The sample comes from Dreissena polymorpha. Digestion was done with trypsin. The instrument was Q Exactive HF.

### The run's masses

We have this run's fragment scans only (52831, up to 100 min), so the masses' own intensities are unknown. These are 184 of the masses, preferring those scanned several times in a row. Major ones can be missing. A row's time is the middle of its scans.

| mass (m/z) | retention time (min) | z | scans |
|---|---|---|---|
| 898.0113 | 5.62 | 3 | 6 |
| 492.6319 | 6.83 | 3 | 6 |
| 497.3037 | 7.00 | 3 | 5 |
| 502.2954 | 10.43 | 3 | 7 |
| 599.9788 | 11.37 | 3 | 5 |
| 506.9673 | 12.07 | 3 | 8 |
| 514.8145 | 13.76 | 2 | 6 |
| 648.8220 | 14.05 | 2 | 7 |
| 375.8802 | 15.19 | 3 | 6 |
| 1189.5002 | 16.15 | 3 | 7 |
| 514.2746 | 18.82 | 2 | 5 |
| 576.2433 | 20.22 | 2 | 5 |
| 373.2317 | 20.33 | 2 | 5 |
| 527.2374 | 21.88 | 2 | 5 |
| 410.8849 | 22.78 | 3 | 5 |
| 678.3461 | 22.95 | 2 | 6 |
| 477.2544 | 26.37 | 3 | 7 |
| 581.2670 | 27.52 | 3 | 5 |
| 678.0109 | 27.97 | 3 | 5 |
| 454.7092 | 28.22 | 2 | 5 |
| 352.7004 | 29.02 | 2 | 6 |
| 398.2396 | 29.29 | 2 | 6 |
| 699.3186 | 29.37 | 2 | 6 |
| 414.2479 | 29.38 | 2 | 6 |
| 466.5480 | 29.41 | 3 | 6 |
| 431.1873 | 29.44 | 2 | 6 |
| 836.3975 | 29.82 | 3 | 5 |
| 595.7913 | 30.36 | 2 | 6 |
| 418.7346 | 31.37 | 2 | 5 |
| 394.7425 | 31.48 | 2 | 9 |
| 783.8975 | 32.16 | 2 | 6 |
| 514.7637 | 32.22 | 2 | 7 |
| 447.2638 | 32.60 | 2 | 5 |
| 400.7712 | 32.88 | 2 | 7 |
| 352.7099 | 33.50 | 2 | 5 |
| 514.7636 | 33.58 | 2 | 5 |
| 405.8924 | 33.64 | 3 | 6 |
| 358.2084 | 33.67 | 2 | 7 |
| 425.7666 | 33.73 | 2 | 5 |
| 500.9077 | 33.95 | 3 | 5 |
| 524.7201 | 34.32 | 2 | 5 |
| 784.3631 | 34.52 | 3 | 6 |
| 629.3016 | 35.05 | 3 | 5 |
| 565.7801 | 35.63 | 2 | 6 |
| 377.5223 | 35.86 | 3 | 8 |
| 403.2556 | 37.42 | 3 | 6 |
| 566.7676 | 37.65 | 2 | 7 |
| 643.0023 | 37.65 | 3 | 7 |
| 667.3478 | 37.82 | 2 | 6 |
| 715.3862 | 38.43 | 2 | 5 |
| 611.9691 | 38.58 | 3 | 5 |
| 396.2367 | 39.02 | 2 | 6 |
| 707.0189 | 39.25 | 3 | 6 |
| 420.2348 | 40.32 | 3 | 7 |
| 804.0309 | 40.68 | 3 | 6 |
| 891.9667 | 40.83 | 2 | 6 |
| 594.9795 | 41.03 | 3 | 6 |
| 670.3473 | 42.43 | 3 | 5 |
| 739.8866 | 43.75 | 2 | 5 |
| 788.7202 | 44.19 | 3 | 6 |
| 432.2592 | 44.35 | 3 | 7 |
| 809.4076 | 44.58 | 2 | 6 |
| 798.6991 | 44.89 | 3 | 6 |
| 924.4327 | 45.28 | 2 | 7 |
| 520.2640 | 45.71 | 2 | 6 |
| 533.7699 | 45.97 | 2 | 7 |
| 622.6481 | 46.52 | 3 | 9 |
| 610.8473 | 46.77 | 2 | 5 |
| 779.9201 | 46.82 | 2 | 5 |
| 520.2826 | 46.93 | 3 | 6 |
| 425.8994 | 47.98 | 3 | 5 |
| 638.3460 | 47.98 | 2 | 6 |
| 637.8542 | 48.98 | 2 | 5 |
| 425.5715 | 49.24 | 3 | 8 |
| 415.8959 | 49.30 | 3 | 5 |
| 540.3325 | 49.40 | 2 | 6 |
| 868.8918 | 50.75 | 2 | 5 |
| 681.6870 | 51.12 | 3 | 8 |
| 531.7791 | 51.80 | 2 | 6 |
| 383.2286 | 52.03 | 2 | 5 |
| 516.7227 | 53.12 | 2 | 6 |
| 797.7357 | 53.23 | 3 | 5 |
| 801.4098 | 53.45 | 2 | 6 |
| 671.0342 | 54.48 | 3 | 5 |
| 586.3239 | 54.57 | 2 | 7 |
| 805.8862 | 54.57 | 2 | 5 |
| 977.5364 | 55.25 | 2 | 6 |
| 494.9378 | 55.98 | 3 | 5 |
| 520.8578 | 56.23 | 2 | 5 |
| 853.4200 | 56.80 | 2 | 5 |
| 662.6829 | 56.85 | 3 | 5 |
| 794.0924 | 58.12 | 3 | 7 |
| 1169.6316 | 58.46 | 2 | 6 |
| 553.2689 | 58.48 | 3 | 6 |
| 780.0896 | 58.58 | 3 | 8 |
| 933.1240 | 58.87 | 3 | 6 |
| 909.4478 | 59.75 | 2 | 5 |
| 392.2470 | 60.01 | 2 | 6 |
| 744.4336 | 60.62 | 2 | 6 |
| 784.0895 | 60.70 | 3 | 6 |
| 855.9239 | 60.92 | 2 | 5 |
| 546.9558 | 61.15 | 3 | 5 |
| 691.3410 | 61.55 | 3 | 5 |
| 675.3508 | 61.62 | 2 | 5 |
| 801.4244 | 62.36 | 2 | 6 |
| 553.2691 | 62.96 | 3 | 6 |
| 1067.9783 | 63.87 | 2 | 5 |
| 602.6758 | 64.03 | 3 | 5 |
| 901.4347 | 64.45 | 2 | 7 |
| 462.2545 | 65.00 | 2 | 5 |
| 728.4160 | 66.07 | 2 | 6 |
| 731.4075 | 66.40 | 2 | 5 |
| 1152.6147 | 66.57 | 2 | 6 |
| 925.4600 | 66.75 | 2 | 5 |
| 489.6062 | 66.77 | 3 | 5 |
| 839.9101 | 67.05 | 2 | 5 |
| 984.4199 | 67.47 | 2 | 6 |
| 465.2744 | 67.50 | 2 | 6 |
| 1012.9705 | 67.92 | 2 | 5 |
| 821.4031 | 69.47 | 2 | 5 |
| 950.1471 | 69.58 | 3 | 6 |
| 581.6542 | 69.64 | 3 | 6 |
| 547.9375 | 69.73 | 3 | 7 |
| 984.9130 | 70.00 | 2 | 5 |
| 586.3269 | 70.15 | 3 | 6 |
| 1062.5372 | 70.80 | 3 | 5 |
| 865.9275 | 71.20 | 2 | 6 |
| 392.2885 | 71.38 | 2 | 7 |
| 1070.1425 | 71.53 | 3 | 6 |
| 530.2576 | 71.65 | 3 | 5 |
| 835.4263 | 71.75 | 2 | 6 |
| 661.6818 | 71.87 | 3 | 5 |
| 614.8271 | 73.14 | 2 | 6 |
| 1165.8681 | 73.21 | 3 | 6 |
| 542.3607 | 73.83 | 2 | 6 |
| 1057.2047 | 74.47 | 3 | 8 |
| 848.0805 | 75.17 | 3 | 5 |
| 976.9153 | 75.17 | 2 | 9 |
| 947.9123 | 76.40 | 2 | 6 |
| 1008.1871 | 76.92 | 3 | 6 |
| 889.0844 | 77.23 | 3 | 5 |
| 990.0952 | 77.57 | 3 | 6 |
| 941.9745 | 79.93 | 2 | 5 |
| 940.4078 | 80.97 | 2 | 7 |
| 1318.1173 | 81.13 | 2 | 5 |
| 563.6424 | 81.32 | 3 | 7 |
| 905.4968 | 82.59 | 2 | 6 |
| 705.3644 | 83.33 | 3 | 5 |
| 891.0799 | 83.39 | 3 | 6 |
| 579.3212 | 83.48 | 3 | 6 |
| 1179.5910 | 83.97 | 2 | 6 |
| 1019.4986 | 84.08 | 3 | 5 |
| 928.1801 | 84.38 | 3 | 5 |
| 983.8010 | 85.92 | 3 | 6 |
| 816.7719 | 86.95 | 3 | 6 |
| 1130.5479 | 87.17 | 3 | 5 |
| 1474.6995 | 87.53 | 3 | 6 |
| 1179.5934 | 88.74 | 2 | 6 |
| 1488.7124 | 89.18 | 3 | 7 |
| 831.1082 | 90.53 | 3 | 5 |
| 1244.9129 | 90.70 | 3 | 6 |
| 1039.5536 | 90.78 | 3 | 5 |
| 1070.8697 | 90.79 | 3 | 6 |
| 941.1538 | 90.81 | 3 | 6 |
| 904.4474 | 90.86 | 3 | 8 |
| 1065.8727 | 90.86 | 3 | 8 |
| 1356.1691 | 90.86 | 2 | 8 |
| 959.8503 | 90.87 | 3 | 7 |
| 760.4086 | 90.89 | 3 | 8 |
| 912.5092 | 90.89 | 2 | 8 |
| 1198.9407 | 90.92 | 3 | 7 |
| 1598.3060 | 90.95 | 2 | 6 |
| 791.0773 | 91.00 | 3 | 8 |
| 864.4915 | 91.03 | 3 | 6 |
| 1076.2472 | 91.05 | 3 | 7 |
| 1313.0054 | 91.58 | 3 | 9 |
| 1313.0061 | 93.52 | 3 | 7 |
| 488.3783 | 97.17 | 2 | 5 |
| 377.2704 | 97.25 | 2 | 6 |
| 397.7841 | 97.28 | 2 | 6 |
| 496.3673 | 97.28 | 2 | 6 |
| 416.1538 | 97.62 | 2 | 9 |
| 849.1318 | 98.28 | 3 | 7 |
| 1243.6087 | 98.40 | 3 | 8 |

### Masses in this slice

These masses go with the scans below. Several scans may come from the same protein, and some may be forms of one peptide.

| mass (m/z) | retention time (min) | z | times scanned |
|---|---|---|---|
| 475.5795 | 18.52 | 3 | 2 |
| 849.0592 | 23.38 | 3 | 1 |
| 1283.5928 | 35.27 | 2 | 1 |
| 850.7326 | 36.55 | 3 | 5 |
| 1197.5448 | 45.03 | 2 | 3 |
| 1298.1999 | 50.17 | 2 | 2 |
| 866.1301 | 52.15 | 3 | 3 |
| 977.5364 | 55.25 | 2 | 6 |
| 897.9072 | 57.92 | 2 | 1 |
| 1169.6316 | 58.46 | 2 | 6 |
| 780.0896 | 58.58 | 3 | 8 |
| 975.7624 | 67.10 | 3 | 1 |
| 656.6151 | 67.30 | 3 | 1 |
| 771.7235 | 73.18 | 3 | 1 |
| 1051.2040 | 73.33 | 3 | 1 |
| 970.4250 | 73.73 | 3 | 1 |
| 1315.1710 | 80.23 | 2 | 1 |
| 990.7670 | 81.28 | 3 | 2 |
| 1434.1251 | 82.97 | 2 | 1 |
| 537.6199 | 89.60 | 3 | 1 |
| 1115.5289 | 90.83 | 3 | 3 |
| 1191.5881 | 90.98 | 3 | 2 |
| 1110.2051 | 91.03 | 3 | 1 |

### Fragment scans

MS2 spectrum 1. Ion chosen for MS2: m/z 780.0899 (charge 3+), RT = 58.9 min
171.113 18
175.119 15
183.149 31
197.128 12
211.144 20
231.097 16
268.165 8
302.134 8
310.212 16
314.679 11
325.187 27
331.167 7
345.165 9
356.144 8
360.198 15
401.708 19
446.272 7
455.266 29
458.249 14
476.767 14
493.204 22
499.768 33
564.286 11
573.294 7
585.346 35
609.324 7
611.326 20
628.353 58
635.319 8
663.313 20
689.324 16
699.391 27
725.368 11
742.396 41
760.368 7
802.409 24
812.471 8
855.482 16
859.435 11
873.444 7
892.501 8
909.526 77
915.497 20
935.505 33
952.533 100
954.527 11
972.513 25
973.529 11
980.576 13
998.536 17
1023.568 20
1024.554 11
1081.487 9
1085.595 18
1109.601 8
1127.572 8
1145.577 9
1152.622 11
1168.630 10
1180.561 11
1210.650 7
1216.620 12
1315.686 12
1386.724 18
Call: VAPEEHPVLLTEAPLNPK(+43.01)ANR (confidence 0.90)
Assignments: 171.113 = b2 | 175.119 = y1 | 183.149 = int(PL-CO) | 197.128 = int(PV) | 211.144 = int(PL) | 231.097 = int(TE) | 268.165 = b3 | 302.134 = int(TEA) | 310.212 = int(PVL) | 314.679 = y5 2+ | 325.187 = int(PLN) | 356.144 = int(PEE) | 360.198 = y3 | 476.767 = y8 2+ | 493.204 = int(PEEH) | 611.326 = y5-NH3 | 628.353 = y5 | 635.319 = a6 | 663.313 = b6 | 689.324 = int(PEEHPV) | 725.368 = y6-NH3 | 742.396 = y6 | 760.368 = b7 | 855.482 = y7 | 859.435 = b8 | 935.505 = y8-NH3 | 952.533 = y8 | 972.513 = b9 | 1023.568 = y9 | 1085.595 = b10 | 1152.622 = y10 | 1168.630 = b11-H2O | 1315.686 = b12 | 1386.724 = b13

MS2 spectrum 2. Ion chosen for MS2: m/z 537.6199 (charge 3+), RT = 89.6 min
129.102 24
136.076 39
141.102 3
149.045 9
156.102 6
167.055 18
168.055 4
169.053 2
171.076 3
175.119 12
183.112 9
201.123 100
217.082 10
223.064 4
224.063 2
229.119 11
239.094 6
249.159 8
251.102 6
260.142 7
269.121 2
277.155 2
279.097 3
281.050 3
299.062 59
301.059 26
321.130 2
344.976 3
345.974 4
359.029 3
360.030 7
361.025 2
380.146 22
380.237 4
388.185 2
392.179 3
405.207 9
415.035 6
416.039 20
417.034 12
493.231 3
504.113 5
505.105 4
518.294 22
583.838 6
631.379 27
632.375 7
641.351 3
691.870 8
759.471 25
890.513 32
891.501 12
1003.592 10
Call: DLTDYLMKILTER (confidence 0.99)
Assignments: 136.076 = immonium Y | 175.119 = y1 | 201.123 = a2 | 217.082 = int(TD) | 229.119 = b2 | 249.159 = int(YL-CO) | 251.102 = int(DY-CO) | 260.142 = int(MK) | 277.155 = int(YL) | 279.097 = int(DY) | 380.146 = int(TDY) | 380.237 = y6 2+ | 388.185 = y3-NH3 | 392.179 = int(DYL) | 405.207 = y3 | 493.231 = int(LTDY) | 518.294 = y4 | 583.838 = y9 2+ | 631.379 = y5 | 641.351 = y10 2+ | 691.870 = y11 2+ | 759.471 = y6 | 890.513 = y7 | 1003.592 = y8

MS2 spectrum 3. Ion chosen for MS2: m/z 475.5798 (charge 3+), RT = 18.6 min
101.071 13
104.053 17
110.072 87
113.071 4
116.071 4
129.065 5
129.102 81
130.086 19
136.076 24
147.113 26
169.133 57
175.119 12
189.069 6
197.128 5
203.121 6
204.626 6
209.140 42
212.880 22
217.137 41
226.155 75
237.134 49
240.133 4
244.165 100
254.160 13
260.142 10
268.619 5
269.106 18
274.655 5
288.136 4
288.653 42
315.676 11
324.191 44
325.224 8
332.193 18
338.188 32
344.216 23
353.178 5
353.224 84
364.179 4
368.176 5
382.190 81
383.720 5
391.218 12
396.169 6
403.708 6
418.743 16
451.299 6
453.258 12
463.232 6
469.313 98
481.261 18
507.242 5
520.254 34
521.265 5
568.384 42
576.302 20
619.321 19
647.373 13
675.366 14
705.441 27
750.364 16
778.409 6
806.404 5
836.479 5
Call: PRHQGVMVGMGQK (confidence 0.99)
Assignments: 101.071 = immonium Q | 104.053 = immonium M | 110.072 = immonium H | 129.102 = y1-H2O | 130.086 = y1-NH3 | 147.113 = y1 | 237.134 = b2-NH3 | 254.160 = b2 | 260.142 = b4 2+ | 288.136 = int(GVM) | 288.653 = b5 2+ | 332.193 = y3 | 338.188 = b6 2+ | 391.218 = b3 | 403.708 = b7 2+ | 463.232 = y4 | 520.254 = y5 | 576.302 = b5 | 619.321 = y6 | 647.373 = a6 | 675.366 = b6 | 750.364 = y7 | 778.409 = a7 | 806.404 = b7

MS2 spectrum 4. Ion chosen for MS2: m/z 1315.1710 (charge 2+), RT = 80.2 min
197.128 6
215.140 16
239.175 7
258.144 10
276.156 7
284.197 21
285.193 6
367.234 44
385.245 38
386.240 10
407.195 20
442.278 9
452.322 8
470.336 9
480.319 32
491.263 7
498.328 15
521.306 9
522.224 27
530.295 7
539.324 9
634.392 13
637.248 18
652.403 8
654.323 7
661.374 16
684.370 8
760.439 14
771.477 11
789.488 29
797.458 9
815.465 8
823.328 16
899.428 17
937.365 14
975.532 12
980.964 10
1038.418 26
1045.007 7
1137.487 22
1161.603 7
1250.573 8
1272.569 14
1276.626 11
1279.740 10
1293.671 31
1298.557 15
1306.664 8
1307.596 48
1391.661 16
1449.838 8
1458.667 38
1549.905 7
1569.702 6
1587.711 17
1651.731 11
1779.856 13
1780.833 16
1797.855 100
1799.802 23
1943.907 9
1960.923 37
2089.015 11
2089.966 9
Call: GILTLKYPIEH(+57.02)GIVTNWDDMEK (confidence 0.70) or GILTLKYPIE(+57.02)HGIVTNWDDMEK (confidence 0.05) or other (confidence 0.25)
Positional isomers that this scan does not fully resolve.
Assignments under the best match: 258.144 = y2-H2O | 276.156 = y2 | 284.197 = b3 | 367.234 = b4-H2O | 385.245 = b4 | 407.195 = y3 | 470.336 = a5 | 480.319 = b5-H2O | 498.328 = b5 | 522.224 = y4 | 637.248 = y5 | 771.477 = b7-H2O | 789.488 = b7 | 823.328 = y6 | 937.365 = y7 | 1038.418 = y8 | 1137.487 = y9 | 1250.573 = y10 | 1306.664 = parent-NH3 2+ | 1307.596 = y11

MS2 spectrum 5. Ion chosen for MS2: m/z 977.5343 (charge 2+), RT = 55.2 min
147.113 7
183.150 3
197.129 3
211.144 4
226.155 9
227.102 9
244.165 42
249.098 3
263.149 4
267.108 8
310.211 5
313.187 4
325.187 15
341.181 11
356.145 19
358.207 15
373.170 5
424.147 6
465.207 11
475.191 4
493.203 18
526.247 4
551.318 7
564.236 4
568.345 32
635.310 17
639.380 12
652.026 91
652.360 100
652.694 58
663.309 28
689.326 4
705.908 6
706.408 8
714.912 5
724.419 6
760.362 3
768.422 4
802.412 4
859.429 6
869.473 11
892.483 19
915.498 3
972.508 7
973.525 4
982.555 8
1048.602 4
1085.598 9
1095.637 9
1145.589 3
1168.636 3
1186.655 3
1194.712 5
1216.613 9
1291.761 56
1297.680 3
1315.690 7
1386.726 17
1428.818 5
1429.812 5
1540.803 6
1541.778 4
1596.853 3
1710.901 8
Against scan 1, the neutral mass is about 384.19 Da lighter. Shared peaks include scan 1's b6, b7, b8, b9, b10, b12 and b13. Shifted by that mass: scan 1's y5 to 244.165 (y2 here), y6 to 358.207 (y3 here), y8 to 568.345 (y5 here), y9 to 639.380 (y6 here), y10 to 768.422 (y7 here).
Call: VAPEEHPVLLTEAPLNPK (confidence 0.99)
Assignments: 147.113 = y1 | 183.150 = int(PL-CO) | 197.129 = int(PV) | 211.144 = int(PL) | 226.155 = y2-H2O | 227.102 = int(PE) | 244.165 = y2 | 249.098 = int(EH-H2O) | 267.108 = int(EH) | 310.211 = int(PVL) | 325.187 = int(PLN) | 341.181 = y3-NH3 | 356.145 = int(PEE) | 358.207 = y3 | 493.203 = int(PEEH) | 526.247 = b5 | 551.318 = y5-NH3 | 568.345 = y5 | 635.310 = a6 | 639.380 = y6 | 663.309 = b6 | 689.326 = int(PEEHPV) | 705.908 = y13-H2O 2+ | 706.408 = y13-H2O 2+ isotope | 714.912 = y13 2+ | 760.362 = b7 | 768.422 = y7 | 859.429 = b8 | 869.473 = y8 | 892.483 = y16 2+ | 972.508 = b9 | 982.555 = y9 | 1085.598 = b10 | 1095.637 = y10 | 1168.636 = b11-H2O | 1186.655 = b11 | 1194.712 = y11 | 1291.761 = y12 | 1297.680 = b12-H2O | 1315.690 = b12 | 1386.726 = b13 | 1428.818 = y13 | 1429.812 = y13 isotope | 1596.853 = b15 | 1710.901 = b16

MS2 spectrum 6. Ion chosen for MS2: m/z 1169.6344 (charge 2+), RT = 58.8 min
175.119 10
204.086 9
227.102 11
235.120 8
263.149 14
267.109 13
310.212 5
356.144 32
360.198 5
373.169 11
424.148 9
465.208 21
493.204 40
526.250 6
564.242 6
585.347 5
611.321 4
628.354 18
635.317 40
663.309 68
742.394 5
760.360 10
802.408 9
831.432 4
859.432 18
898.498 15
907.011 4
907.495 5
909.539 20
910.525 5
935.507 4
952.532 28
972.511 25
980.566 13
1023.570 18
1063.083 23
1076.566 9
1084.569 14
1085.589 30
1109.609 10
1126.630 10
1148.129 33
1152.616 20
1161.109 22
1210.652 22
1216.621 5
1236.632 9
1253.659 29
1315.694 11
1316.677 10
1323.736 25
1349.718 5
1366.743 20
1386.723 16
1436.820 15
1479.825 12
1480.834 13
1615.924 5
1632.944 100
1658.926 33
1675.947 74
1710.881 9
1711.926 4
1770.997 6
Same neutral mass as scan 1, in a different charge state and at about the same time. Shared peaks include scan 1's b13, y1, y3, y5, y6, y8, y9 and y10.
Call: VAPEEHPVLLTEAPLNPK(+43.01)ANR (confidence 0.90)
Assignments: 175.119 = y1 | 227.102 = int(PE) | 235.120 = int(HP) | 267.109 = int(EH) | 310.212 = int(PVL) | 356.144 = int(PEE) | 360.198 = y3 | 493.204 = int(PEEH) | 526.250 = b5 | 611.321 = y5-NH3 | 628.354 = y5 | 635.317 = a6 | 663.309 = b6 | 742.394 = y6 | 760.360 = b7 | 831.432 = a8 | 859.432 = b8 | 898.498 = y16-NH3 2+ | 907.011 = y16 2+ | 935.507 = y8-NH3 | 952.532 = y8 | 972.511 = b9 | 1023.570 = y9 | 1084.569 = y19 2+ | 1085.589 = b10 | 1152.616 = y10 | 1161.109 = parent-NH3 2+ | 1236.632 = y11-NH3 | 1253.659 = y11 | 1315.694 = b12 | 1349.718 = y12-NH3 | 1366.743 = y12 | 1386.723 = b13 | 1479.825 = y13 | 1480.834 = y13 isotope | 1658.926 = y15-NH3 | 1675.947 = y15

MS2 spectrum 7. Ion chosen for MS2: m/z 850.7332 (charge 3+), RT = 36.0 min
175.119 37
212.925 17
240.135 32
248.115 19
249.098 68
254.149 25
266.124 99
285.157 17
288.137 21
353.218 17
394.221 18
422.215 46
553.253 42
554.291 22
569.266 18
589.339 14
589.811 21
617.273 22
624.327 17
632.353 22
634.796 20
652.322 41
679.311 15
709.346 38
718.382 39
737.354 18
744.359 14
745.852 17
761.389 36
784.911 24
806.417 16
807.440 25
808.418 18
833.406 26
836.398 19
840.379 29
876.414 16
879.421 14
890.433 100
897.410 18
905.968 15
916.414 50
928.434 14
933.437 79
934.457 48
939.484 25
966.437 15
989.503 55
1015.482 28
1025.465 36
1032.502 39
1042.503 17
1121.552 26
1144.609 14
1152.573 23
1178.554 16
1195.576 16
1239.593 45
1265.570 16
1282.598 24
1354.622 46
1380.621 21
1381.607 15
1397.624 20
Call: HQGVMVGMGQKDSYVGDEAQSK(+43.01)R (confidence 0.40) or HQGVMVGMGQK(+43.01)DSYVGDEAQSKR (confidence 0.35) or other (confidence 0.25)
Positional isomers that this scan does not fully resolve.
Assignments under the best match: 175.119 = y1 | 248.115 = b2-H2O | 249.098 = b2-NH3 | 266.124 = b2 | 285.157 = int(QGV) | 288.137 = int(GVM) | 394.221 = a4 | 422.215 = b4 | 553.253 = b5 | 624.327 = a6 | 632.353 = y5 | 634.796 = b12 2+ | 652.322 = b6 | 709.346 = b7 | 744.359 = y6-NH3 | 761.389 = y6 | 840.379 = b8 | 876.414 = y7 | 897.410 = b9 | 916.414 = y8-NH3 | 933.437 = y8 | 1015.482 = y9-NH3 | 1025.465 = b10 | 1032.502 = y9 | 1178.554 = y10-NH3 | 1195.576 = y10 | 1265.570 = y11-NH3 | 1282.598 = y11 | 1397.624 = y12

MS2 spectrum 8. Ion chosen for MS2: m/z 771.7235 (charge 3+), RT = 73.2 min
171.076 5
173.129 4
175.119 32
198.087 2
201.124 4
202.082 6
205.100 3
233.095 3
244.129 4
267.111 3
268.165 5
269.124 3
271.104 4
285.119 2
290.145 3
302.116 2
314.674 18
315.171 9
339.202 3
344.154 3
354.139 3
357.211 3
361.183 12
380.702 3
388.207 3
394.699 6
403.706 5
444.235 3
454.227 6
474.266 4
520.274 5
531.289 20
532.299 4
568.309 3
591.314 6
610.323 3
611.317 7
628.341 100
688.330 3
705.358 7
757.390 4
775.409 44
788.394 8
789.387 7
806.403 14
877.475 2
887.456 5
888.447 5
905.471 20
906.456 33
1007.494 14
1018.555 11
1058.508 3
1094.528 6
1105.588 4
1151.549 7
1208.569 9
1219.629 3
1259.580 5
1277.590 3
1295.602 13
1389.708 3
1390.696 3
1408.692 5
Call: KDLYANTVLSGGSTMFPGIADR (confidence 0.99)
Assignments: 173.129 = int(TV-CO) | 175.119 = y1 | 201.124 = int(TV) | 202.082 = int(SGG) | 205.100 = int(TM-CO) | 233.095 = int(TM) | 244.129 = b2 | 268.165 = int(PGI) | 290.145 = y2 | 314.674 = y6 2+ | 339.202 = b3-H2O | 344.154 = y3-NH3 | 357.211 = b3 | 361.183 = y3 | 388.207 = y7 2+ | 394.699 = b7-H2O 2+ | 403.706 = b7 2+ | 444.235 = b8-H2O 2+ | 454.227 = int(PGIAD) | 474.266 = y4 | 520.274 = b4 | 531.289 = y5 | 591.314 = b5 | 610.323 = b12 2+ | 611.317 = y6-NH3 | 628.341 = y6 | 688.330 = b6-NH3 | 705.358 = b6 | 757.390 = y7-H2O | 775.409 = y7 | 788.394 = b7-H2O | 806.403 = b7 | 877.475 = a8 | 887.456 = b8-H2O | 888.447 = b8-NH3 | 905.471 = b8 | 906.456 = y8 | 1007.494 = y9 | 1018.555 = b9 | 1094.528 = y10 | 1105.588 = b10 | 1151.549 = y11 | 1208.569 = y12 | 1219.629 = b12 | 1277.590 = y13-H2O | 1295.602 = y13 | 1389.708 = b14-H2O | 1390.696 = b14-NH3 | 1408.692 = y14

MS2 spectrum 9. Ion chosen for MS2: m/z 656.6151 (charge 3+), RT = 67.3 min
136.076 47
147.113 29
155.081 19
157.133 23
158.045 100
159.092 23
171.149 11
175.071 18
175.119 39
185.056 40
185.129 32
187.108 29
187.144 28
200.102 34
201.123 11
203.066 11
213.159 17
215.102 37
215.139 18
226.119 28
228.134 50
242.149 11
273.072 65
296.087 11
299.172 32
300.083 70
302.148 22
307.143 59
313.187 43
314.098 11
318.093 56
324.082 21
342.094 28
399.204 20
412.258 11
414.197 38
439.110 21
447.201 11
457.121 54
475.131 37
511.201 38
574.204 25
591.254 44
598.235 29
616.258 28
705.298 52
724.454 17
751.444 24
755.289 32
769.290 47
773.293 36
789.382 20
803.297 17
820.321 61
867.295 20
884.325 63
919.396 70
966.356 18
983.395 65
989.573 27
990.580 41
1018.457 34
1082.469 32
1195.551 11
Call: (+42.01)-DDSDVQALVVDNGSGM(+15.99)C(+57.02)K (confidence 0.99)
Assignments: 147.113 = y1 | 158.045 = b1 | 273.072 = b2 | 299.172 = int(VQA) | 300.083 = int(DSD-H2O) | 307.143 = y2 | 313.187 = int(QAL) | 318.093 = int(DSD) | 342.094 = b3-H2O | 412.258 = int(VQAL) | 414.197 = int(DVQA) | 447.201 = y4-CH4SO | 457.121 = b4-H2O | 475.131 = b4 | 511.201 = y4 | 574.204 = b5 | 591.254 = y6-CH4SO | 598.235 = y5 | 705.298 = y7-CH4SO | 755.289 = b7-H2O | 769.290 = y7 | 773.293 = b7 | 820.321 = y8-CH4SO | 867.295 = y8-NH3 | 884.325 = y8 | 919.396 = y9-CH4SO | 966.356 = y9-NH3 | 983.395 = y9 | 1018.457 = y10-CH4SO | 1082.469 = y10 | 1195.551 = y11

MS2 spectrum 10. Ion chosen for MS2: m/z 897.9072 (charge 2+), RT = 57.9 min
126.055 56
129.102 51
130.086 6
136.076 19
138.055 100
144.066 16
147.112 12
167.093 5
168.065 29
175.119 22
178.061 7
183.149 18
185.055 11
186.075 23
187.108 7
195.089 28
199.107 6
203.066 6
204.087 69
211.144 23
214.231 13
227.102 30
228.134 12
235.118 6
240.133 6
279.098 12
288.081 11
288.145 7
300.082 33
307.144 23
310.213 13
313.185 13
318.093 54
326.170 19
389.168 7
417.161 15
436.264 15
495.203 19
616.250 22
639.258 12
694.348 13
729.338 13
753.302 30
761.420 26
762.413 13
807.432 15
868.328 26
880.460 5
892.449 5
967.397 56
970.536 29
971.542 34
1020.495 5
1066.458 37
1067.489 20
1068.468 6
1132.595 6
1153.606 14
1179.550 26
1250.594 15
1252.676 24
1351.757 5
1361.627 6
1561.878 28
Call: DSDVQALVVDNGSGMC(+57.02)K (confidence 0.99)
Assignments: 129.102 = y1-H2O | 130.086 = y1-NH3 | 147.112 = y1 | 185.055 = b2-H2O | 203.066 = b2 | 300.082 = b3-H2O | 307.144 = y2 | 313.185 = int(QAL) | 318.093 = b3 | 389.168 = a4 | 417.161 = b4 | 495.203 = y4 | 616.250 = b6 | 639.258 = y6 | 729.338 = b7 | 753.302 = y7 | 868.328 = y8 | 967.397 = y9 | 1066.458 = y10 | 1179.550 = y11 | 1250.594 = y12 | 1361.627 = y13-NH3

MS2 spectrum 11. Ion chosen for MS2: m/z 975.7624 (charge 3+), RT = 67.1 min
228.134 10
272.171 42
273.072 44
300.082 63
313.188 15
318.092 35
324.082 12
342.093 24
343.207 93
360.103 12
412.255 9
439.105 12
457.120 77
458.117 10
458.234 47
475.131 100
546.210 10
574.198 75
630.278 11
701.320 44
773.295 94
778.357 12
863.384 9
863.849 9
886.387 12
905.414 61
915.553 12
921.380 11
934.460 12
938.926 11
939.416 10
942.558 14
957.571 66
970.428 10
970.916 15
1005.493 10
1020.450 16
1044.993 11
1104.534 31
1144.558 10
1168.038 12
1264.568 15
Compared with scan 9, this peptide measures about 957.44 Da heavier. Recurring here: scan 9's b2, b4, b5 and b7. Shifted by that mass: that scan's y1 to 1104.534 (y11 here), y2 to 1264.568 (y12 here).
Call: (+42.01)-DDSDVQALVVDNGSGM(+15.99)C(+57.02)KAGFAGDDAPR (confidence 0.99)
Assignments: 228.134 = int(VQ) | 272.171 = y2 | 273.072 = b2 | 300.082 = int(DSD-H2O) | 313.188 = int(QAL) | 318.092 = int(DSD) | 342.093 = b3-H2O | 343.207 = y3 | 360.103 = b3 | 412.255 = int(VQAL) | 457.120 = b4-H2O | 458.234 = y4 | 475.131 = b4 | 574.198 = b5 | 630.278 = y6 | 701.320 = y7 | 773.295 = b7 | 886.387 = b8 | 905.414 = y9 | 921.380 = y18 2+ | 970.916 = y19 2+ | 1020.450 = y20 2+ | 1104.534 = y11 | 1264.568 = y12

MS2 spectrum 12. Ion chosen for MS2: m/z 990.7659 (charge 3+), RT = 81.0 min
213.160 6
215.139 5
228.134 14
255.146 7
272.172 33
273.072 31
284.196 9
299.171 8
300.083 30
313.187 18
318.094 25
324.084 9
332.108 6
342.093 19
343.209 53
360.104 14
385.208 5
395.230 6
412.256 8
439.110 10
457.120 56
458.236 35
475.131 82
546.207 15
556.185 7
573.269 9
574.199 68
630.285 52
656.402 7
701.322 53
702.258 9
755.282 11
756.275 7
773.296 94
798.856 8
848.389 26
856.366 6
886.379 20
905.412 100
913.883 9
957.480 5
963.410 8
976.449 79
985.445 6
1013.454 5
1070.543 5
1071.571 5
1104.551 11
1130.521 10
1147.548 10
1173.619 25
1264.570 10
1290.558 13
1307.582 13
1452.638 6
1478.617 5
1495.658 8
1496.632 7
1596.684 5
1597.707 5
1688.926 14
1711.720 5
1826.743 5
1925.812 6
Call: C(+57.02)DDSDVAALVVDNGSGMC(+57.02)KAGFAGDDAPR (confidence 0.90)
Assignments: 255.146 = y2-NH3 | 272.172 = y2 | 284.196 = int(ALV) | 300.083 = int(DDS-H2O) | 318.094 = int(DDS) | 343.209 = y3 | 458.236 = y4 | 573.269 = y5 | 630.285 = y6 | 701.322 = y7 | 798.856 = y16 2+ | 848.389 = y8 | 905.412 = y9 | 976.449 = y10 | 1104.551 = y11 | 1264.570 = y12 | 1452.638 = y14 | 1596.684 = y16

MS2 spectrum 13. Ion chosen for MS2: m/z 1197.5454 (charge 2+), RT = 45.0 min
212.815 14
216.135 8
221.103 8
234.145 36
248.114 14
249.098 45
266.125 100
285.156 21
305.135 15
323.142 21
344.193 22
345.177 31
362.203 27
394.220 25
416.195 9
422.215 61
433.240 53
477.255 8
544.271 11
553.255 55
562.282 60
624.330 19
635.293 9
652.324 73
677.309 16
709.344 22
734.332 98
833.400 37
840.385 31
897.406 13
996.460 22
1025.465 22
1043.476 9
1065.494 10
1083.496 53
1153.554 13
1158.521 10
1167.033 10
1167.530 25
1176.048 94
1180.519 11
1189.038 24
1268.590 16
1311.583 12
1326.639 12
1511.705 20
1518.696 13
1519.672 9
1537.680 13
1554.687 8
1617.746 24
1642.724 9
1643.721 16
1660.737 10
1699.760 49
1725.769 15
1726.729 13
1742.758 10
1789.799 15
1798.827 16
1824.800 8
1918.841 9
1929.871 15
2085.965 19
Call: HQGVMVGMGQK(+43.01)DSYVGDEAQSK (confidence 0.90)
Assignments: 216.135 = y2-H2O | 234.145 = y2 | 248.114 = b2-H2O | 249.098 = b2-NH3 | 266.125 = b2 | 285.156 = int(QGV) | 305.135 = b3-H2O | 344.193 = y3-H2O | 345.177 = y3-NH3 | 362.203 = y3 | 394.220 = a4 | 416.195 = int(QGVM) | 422.215 = b4 | 433.240 = y4 | 544.271 = y5-H2O | 553.255 = b5 | 562.282 = y5 | 624.330 = a6 | 635.293 = b6-NH3 | 652.324 = b6 | 677.309 = y6 | 709.344 = b7 | 734.332 = y7 | 833.400 = y8 | 840.385 = b8 | 897.406 = b9 | 996.460 = y9 | 1025.465 = b10 | 1083.496 = y10 | 1180.519 = y11-H2O | 1189.038 = parent-NH3 2+ | 1311.583 = b12 | 1537.680 = y14-NH3 | 1643.721 = b15-NH3 | 1699.760 = b16-H2O | 1742.758 = y16 | 1824.800 = y17-NH3

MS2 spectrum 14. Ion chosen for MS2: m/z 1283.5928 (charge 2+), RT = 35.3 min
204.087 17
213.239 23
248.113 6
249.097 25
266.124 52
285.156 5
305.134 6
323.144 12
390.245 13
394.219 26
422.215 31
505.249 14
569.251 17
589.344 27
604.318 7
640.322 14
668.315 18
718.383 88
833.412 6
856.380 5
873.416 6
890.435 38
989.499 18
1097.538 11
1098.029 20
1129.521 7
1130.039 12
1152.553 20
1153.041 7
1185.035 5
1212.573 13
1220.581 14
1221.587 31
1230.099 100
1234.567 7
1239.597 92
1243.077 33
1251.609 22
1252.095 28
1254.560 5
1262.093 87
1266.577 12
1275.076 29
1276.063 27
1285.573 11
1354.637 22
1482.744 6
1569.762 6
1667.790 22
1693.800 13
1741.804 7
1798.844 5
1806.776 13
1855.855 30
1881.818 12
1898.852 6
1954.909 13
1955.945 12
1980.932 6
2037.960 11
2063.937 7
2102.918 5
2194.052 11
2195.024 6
Call: unidentified

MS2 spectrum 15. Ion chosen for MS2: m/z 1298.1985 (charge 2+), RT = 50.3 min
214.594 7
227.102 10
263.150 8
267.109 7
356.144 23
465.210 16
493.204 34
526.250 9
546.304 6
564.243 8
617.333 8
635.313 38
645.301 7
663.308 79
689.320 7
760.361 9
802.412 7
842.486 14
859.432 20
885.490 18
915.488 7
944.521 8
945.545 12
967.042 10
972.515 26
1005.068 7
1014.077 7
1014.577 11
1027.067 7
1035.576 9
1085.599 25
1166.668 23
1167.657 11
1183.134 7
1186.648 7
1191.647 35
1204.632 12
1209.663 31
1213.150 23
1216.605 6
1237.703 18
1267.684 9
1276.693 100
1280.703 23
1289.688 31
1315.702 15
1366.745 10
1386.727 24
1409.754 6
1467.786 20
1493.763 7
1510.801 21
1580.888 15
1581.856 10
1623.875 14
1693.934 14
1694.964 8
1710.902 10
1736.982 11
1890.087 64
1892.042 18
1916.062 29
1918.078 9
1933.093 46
Compared with scan 6, this peptide measures about 257.13 Da heavier. Recurring here: scan 6's b5, b6, b7, b8, b9, b10, b12 and b13. Moved by the same mass: scan 6's y3 to 617.333 (y5 here), y5 to 885.490 (y7 here), y8 to 1209.663 (y10 here), y9 to 1280.703 (y11 here), y10 to 1409.754 (y12 here).
Call: VAPEEHPVLLTEAPLNPK(+43.01)ANREK (confidence 0.90)
Assignments: 227.102 = int(PE) | 267.109 = int(EH) | 356.144 = int(PEE) | 493.204 = int(PEEH) | 526.250 = b5 | 546.304 = y4 | 617.333 = y5 | 635.313 = a6 | 645.301 = b6-H2O | 663.308 = b6 | 689.320 = int(PEEHPV) | 760.361 = b7 | 859.432 = b8 | 885.490 = y7 | 944.521 = a9 | 967.042 = y17 2+ | 972.515 = b9 | 1027.067 = y18-NH3 2+ | 1035.576 = y18 2+ | 1085.599 = b10 | 1186.648 = b11 | 1191.647 = y10-H2O | 1204.632 = y21-NH3 2+ | 1209.663 = y10 | 1213.150 = y21 2+ | 1280.703 = y11 | 1289.688 = parent-NH3 2+ | 1315.702 = b12 | 1386.727 = b13 | 1409.754 = y12 | 1493.763 = y13-NH3 | 1510.801 = y13 | 1623.875 = y14 | 1710.902 = b16 | 1736.982 = y15 | 1916.062 = y17-NH3 | 1933.093 = y17

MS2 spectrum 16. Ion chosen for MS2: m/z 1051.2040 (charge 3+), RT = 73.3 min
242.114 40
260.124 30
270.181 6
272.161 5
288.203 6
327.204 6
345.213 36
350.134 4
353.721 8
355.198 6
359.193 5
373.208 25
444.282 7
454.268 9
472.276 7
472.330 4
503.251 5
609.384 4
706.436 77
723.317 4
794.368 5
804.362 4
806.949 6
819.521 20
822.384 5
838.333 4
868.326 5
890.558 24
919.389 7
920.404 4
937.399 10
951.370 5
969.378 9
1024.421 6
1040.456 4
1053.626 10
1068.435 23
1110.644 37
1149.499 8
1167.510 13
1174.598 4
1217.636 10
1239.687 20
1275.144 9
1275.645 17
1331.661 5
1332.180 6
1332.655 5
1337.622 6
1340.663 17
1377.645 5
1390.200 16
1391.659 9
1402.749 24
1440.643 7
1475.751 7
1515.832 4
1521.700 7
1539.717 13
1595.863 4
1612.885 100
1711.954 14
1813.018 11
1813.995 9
Call: TTGIVMDSGDGVS(-18.01)HTVPIYEGYALPHAILR (confidence 0.25) or TTGIVMDS(-18.01)GDGVSHTVPIYEGYALPHAILR (confidence 0.25) or TTGIVMDSGD(-18.01)GVSHTVPIYEGYALPHAILR (confidence 0.25) or TTGIVMDSGDGVSHT(-18.01)VPIYEGYALPHAILR (confidence 0.10) or other (confidence 0.15)
Positional isomers that this scan does not fully resolve.
Assignments under the best match: 242.114 = b3-H2O | 260.124 = b3 | 270.181 = int(GIV) | 272.161 = int(TGI) | 288.203 = y2 | 345.213 = a4 | 350.134 = int(YEG) | 353.721 = y6 2+ | 355.198 = b4-H2O | 373.208 = b4 | 444.282 = a5 | 454.268 = b5-H2O | 472.276 = b5 | 503.251 = int(PIYE) | 609.384 = y5 | 706.436 = y6 | 806.949 = y14 2+ | 819.521 = y7 | 890.558 = y8 | 1053.626 = y9 | 1110.644 = y10 | 1217.636 = y23 2+ | 1239.687 = y11 | 1275.144 = y24 2+ | 1275.645 = y24 2+ isotope | 1331.661 = y25-H2O 2+ | 1390.200 = y26 2+ | 1402.749 = y12 | 1440.643 = b15 | 1515.832 = y13 | 1521.700 = b16-H2O | 1539.717 = b16 | 1595.863 = y14-NH3 | 1612.885 = y14 | 1711.954 = y15 | 1813.018 = y16

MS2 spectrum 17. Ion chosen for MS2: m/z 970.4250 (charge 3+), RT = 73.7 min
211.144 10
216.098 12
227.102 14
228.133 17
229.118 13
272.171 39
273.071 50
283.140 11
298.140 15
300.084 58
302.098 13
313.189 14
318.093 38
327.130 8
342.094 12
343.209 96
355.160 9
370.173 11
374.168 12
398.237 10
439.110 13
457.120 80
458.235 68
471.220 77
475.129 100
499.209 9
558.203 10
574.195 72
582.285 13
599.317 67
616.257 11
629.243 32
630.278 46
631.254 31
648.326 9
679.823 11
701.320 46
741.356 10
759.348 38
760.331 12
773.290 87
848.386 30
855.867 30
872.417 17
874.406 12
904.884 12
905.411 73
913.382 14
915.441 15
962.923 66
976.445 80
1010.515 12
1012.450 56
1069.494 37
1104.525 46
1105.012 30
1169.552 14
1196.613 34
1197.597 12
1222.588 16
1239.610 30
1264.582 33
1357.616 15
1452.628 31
Against scan 11, the neutral mass is about 16.01 Da lighter. Recurring here: that scan's b7, y2, y3, y4, y6, y7, y9 and y12. Moved by the same mass, divided by the ion's charge: scan 11's y18 2+ to 913.382, y19 2+ to 962.923, y20 2+ to 1012.450.
Call: (+42.01)-DDSDVQALVVDNGSGMC(+57.02)KAGFAGDDAPR (confidence 0.99)
Assignments: 228.133 = int(VQ) | 272.171 = y2 | 273.071 = b2 | 300.084 = int(DSD-H2O) | 302.098 = int(DDA) | 313.189 = int(QAL) | 318.093 = int(DSD) | 342.094 = b3-H2O | 343.209 = y3 | 457.120 = b4-H2O | 458.235 = y4 | 475.129 = b4 | 574.195 = b5 | 630.278 = y6 | 701.320 = y7 | 773.290 = b7 | 848.386 = y8 | 855.867 = y17 2+ | 905.411 = y9 | 913.382 = y18 2+ | 962.923 = y19 2+ | 976.445 = y10 | 1012.450 = y20 2+ | 1264.582 = y12 | 1452.628 = y14

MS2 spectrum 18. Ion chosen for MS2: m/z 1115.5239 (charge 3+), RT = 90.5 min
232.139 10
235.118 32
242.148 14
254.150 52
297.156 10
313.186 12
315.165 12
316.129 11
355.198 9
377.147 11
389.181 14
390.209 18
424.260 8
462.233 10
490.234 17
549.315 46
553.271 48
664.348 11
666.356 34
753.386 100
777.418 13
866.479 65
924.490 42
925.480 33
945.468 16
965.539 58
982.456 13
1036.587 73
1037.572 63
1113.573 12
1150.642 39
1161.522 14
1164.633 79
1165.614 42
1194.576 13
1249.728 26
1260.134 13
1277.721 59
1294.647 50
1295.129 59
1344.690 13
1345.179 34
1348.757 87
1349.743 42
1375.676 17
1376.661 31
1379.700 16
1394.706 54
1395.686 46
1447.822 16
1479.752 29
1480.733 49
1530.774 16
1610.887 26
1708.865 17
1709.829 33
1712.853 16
Call: M(+15.99)TQIM(+15.99)FETFNC(+57.02)PAMYVAIQAVLSLYASGR (confidence 0.55) or M(+15.99)TQIMFETFNC(+57.02)PAM(+15.99)YVAIQAVLSLYASGR (confidence 0.30)
Positional isomers that this scan does not fully resolve.
Assignments under the best match: 232.139 = y2 | 313.186 = int(AIQ) | 377.147 = b3 | 390.209 = y4 | 490.234 = b4 | 553.271 = y5 | 666.356 = y6 | 753.386 = y7 | 866.479 = y8 | 965.539 = y9 | 1036.587 = y10 | 1164.633 = y11 | 1277.721 = y12 | 1348.757 = y13 | 1447.822 = y14 | 1610.887 = y15

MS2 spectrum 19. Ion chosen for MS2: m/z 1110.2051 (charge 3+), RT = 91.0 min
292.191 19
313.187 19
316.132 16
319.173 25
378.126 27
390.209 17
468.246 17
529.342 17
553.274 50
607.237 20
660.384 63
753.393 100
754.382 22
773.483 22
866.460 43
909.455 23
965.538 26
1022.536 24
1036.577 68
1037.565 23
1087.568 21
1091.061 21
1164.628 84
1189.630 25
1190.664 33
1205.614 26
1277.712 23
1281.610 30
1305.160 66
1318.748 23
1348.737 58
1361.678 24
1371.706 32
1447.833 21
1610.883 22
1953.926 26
Call: MTQIM(+15.99)FETFNC(+57.02)PAMYVAIQAVLSLYASGR (confidence 0.50) or MTQIMFETFNC(+57.02)PAM(+15.99)YVAIQAVLSLYASGR (confidence 0.20) or M(+15.99)TQIMFETFNC(+57.02)PAMYVAIQAVLSLYASGR (confidence 0.15)
Positional isomers that this scan does not fully resolve.
Assignments under the best match: 313.187 = int(AIQ) | 319.173 = y3 | 390.209 = y4 | 553.274 = y5 | 753.393 = y7 | 866.460 = y8 | 965.538 = y9 | 1036.577 = y10 | 1164.628 = y11 | 1277.712 = y12 | 1348.737 = y13 | 1447.833 = y14 | 1610.883 = y15

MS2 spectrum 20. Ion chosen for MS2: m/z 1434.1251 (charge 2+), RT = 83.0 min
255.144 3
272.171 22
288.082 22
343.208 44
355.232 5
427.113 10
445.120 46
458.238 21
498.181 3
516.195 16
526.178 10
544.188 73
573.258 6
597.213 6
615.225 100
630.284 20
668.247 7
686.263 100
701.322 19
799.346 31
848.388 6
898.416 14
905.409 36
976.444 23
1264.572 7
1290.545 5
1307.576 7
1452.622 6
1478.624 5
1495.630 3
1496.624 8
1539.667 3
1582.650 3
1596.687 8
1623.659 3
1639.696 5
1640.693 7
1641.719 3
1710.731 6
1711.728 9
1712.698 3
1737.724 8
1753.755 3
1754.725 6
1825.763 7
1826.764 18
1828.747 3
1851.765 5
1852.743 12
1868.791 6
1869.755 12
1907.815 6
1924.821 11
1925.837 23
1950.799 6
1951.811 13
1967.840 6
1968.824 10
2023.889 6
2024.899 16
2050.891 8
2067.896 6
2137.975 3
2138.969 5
Against scan 17, the neutral mass is about 42.02 Da lighter. Recurring here: that scan's y4, y6, y7, y8, y9, y10, y12 and y14.
Call: DDSDVQALVVDNGSGMC(+57.02)KAGFAGDDAPR (confidence 0.90)
Assignments: 255.144 = y2-NH3 | 272.171 = y2 | 288.082 = int(GDD) | 343.208 = y3 | 458.238 = y4 | 573.258 = y5 | 630.284 = y6 | 701.322 = y7 | 848.388 = y8 | 905.409 = y9 | 976.444 = y10 | 1264.572 = y12 | 1452.622 = y14 | 1539.667 = y15 | 1596.687 = y16 | 1710.731 = y17 | 1711.728 = y17 isotope | 1825.763 = y18 | 1907.815 = y19-NH3 | 1924.821 = y19 | 1925.837 = y19 isotope | 2023.889 = y20

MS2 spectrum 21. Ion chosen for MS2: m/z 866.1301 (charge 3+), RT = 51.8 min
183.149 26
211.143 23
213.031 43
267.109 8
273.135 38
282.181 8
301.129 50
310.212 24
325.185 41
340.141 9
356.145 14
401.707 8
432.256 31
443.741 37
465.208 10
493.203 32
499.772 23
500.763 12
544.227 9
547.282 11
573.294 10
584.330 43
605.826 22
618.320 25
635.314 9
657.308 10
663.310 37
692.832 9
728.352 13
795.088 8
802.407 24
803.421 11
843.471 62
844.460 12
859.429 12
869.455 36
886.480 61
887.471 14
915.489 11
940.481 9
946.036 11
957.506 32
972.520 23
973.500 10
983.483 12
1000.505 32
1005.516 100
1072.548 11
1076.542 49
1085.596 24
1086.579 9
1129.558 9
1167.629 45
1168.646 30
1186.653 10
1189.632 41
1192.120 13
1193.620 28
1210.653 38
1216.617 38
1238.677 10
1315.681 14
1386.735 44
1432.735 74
Call: not identified

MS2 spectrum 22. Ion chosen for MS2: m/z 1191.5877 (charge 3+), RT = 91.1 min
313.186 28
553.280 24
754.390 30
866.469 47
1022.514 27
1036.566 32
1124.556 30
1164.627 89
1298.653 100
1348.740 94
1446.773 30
Call: EKMTQIMFETFNC(+57.02)PAMYVAIQAVLSLYASGR as its M+3 isotope (confidence 0.60) or other (confidence 0.40)
Assignments: 313.186 = int(AIQ) | 553.280 = y5 | 866.469 = y8 | 1036.566 = y10 | 1164.627 = y11 | 1348.740 = y13

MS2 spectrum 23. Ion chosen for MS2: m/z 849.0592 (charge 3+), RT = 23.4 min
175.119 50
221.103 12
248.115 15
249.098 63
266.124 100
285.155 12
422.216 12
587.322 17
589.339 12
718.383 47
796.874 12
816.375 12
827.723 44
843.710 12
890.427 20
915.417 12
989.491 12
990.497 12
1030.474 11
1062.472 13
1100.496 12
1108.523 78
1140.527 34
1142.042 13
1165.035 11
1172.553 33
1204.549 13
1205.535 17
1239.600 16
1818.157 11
Call: HQGVMVGM(+15.99)GQKDSYVGDEAQSKR plus a sodium ion in place of a proton (+21.982 Da), site not determined (confidence 0.25) or HQGVM(+15.99)VGMGQKDSYVGDEAQSKR with a sodium ion in place of a proton (+21.982 Da) (unlocalised) (confidence 0.15) or other (confidence 0.60)
Positional isomers that this scan does not fully resolve.
Assignments under the best match: 175.119 = y1 | 248.115 = b2-H2O | 249.098 = b2-NH3 | 266.124 = b2 | 285.155 = int(QGV) | 422.216 = b4 | 589.339 = y5 | 718.383 = y6 | 816.375 = y7-NH3 | 827.723 = parent-CH4SO 3+ | 890.427 = y8 | 989.491 = y9 | 990.497 = y9 isotope | 1030.474 = y19-CH4SO 2+ | 1062.472 = y19 2+ | 1108.523 = y21-CH4SO 2+ | 1140.527 = y21 2+ | 1172.553 = y22-CH4SO 2+ | 1204.549 = y22 2+ | 1239.600 = y11

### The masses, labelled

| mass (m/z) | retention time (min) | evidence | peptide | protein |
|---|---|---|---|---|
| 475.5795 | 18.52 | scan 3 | PRHQGVMVGMGQK | Actin (A0A9D4QYS5) |
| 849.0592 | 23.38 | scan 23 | HQGVMVGM(+15.99)GQKDSYVGDEAQSKR plus a sodium ion in place of a proton (+21.982 Da), site not determined (only a guess) | Actin (A0A9D4QYS5), if the peptide is right |
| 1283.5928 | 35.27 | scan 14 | unknown | - |
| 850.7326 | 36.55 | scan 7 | HQGVMVGMGQKDSYVGDEAQSK(+43.01)R (only a guess) | Actin (A0A9D4QYS5), if the peptide is right |
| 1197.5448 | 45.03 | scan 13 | HQGVMVGMGQK(+43.01)DSYVGDEAQSK | Actin (A0A9D4QYS5) |
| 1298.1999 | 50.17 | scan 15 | VAPEEHPVLLTEAPLNPK(+43.01)ANREK | Actin (A0A9D4QYS5) |
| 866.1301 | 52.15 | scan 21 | unknown | - |
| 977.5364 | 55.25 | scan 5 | VAPEEHPVLLTEAPLNPK | Actin (A0A9D4QYS5) |
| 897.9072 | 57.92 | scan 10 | DSDVQALVVDNGSGMC(+57.02)K | Actin (A0A9D4QYS5) |
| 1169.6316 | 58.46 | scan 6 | VAPEEHPVLLTEAPLNPK(+43.01)ANR | Actin (A0A9D4QYS5) |
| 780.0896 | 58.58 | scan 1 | VAPEEHPVLLTEAPLNPK(+43.01)ANR | Actin (A0A9D4QYS5) |
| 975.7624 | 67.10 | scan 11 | (+42.01)-DDSDVQALVVDNGSGM(+15.99)C(+57.02)KAGFAGDDAPR | Actin (A0A9D4QYS5) |
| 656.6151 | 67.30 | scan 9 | (+42.01)-DDSDVQALVVDNGSGM(+15.99)C(+57.02)K | Actin (A0A9D4QYS5) |
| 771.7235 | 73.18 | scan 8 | KDLYANTVLSGGSTMFPGIADR | a variant or close relative of Actin (A0A9D4QYS5) |
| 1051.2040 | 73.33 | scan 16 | TTGIVMDSGDGVS(-18.01)HTVPIYEGYALPHAILR (site uncertain) | Actin (A0A9D4QYS5) |
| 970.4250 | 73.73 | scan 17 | (+42.01)-DDSDVQALVVDNGSGMC(+57.02)KAGFAGDDAPR | Actin (A0A9D4QYS5) |
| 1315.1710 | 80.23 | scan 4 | GILTLKYPIEH(+57.02)GIVTNWDDMEK (uncertain) | Actin (A0A9D4QYS5), if the peptide is right |
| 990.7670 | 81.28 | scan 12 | C(+57.02)DDSDVAALVVDNGSGMC(+57.02)KAGFAGDDAPR | a variant or close relative of Actin (A0A9D4QYS5) |
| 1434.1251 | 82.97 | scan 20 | DDSDVQALVVDNGSGMC(+57.02)KAGFAGDDAPR | Actin (A0A9D4QYS5) |
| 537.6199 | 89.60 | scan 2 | DLTDYLMKILTER | a variant or close relative of Actin (A0A9D4QYS5) |
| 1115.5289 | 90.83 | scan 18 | M(+15.99)TQIM(+15.99)FETFNC(+57.02)PAMYVAIQAVLSLYASGR (site uncertain) | Actin (A0A9D4QYS5) |
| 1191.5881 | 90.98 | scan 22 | EKMTQIMFETFNC(+57.02)PAMYVAIQAVLSLYASGR as its M+3 isotope (uncertain) | Actin (A0A9D4QYS5), if the peptide is right |
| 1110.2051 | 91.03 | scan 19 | MTQIM(+15.99)FETFNC(+57.02)PAMYVAIQAVLSLYASGR (site uncertain) | Actin (A0A9D4QYS5) |

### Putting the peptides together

- Scans 1, 2, 3, 5, 6, 8, 9, 10, 11, 12, 13, 15, 16, 17, 18, 19 and 20: 13 peptides of Actin (DPMN_090958, A0A9D4QYS5) or of its close relatives. Scans 4, 7, 22 and 23 may belong here too.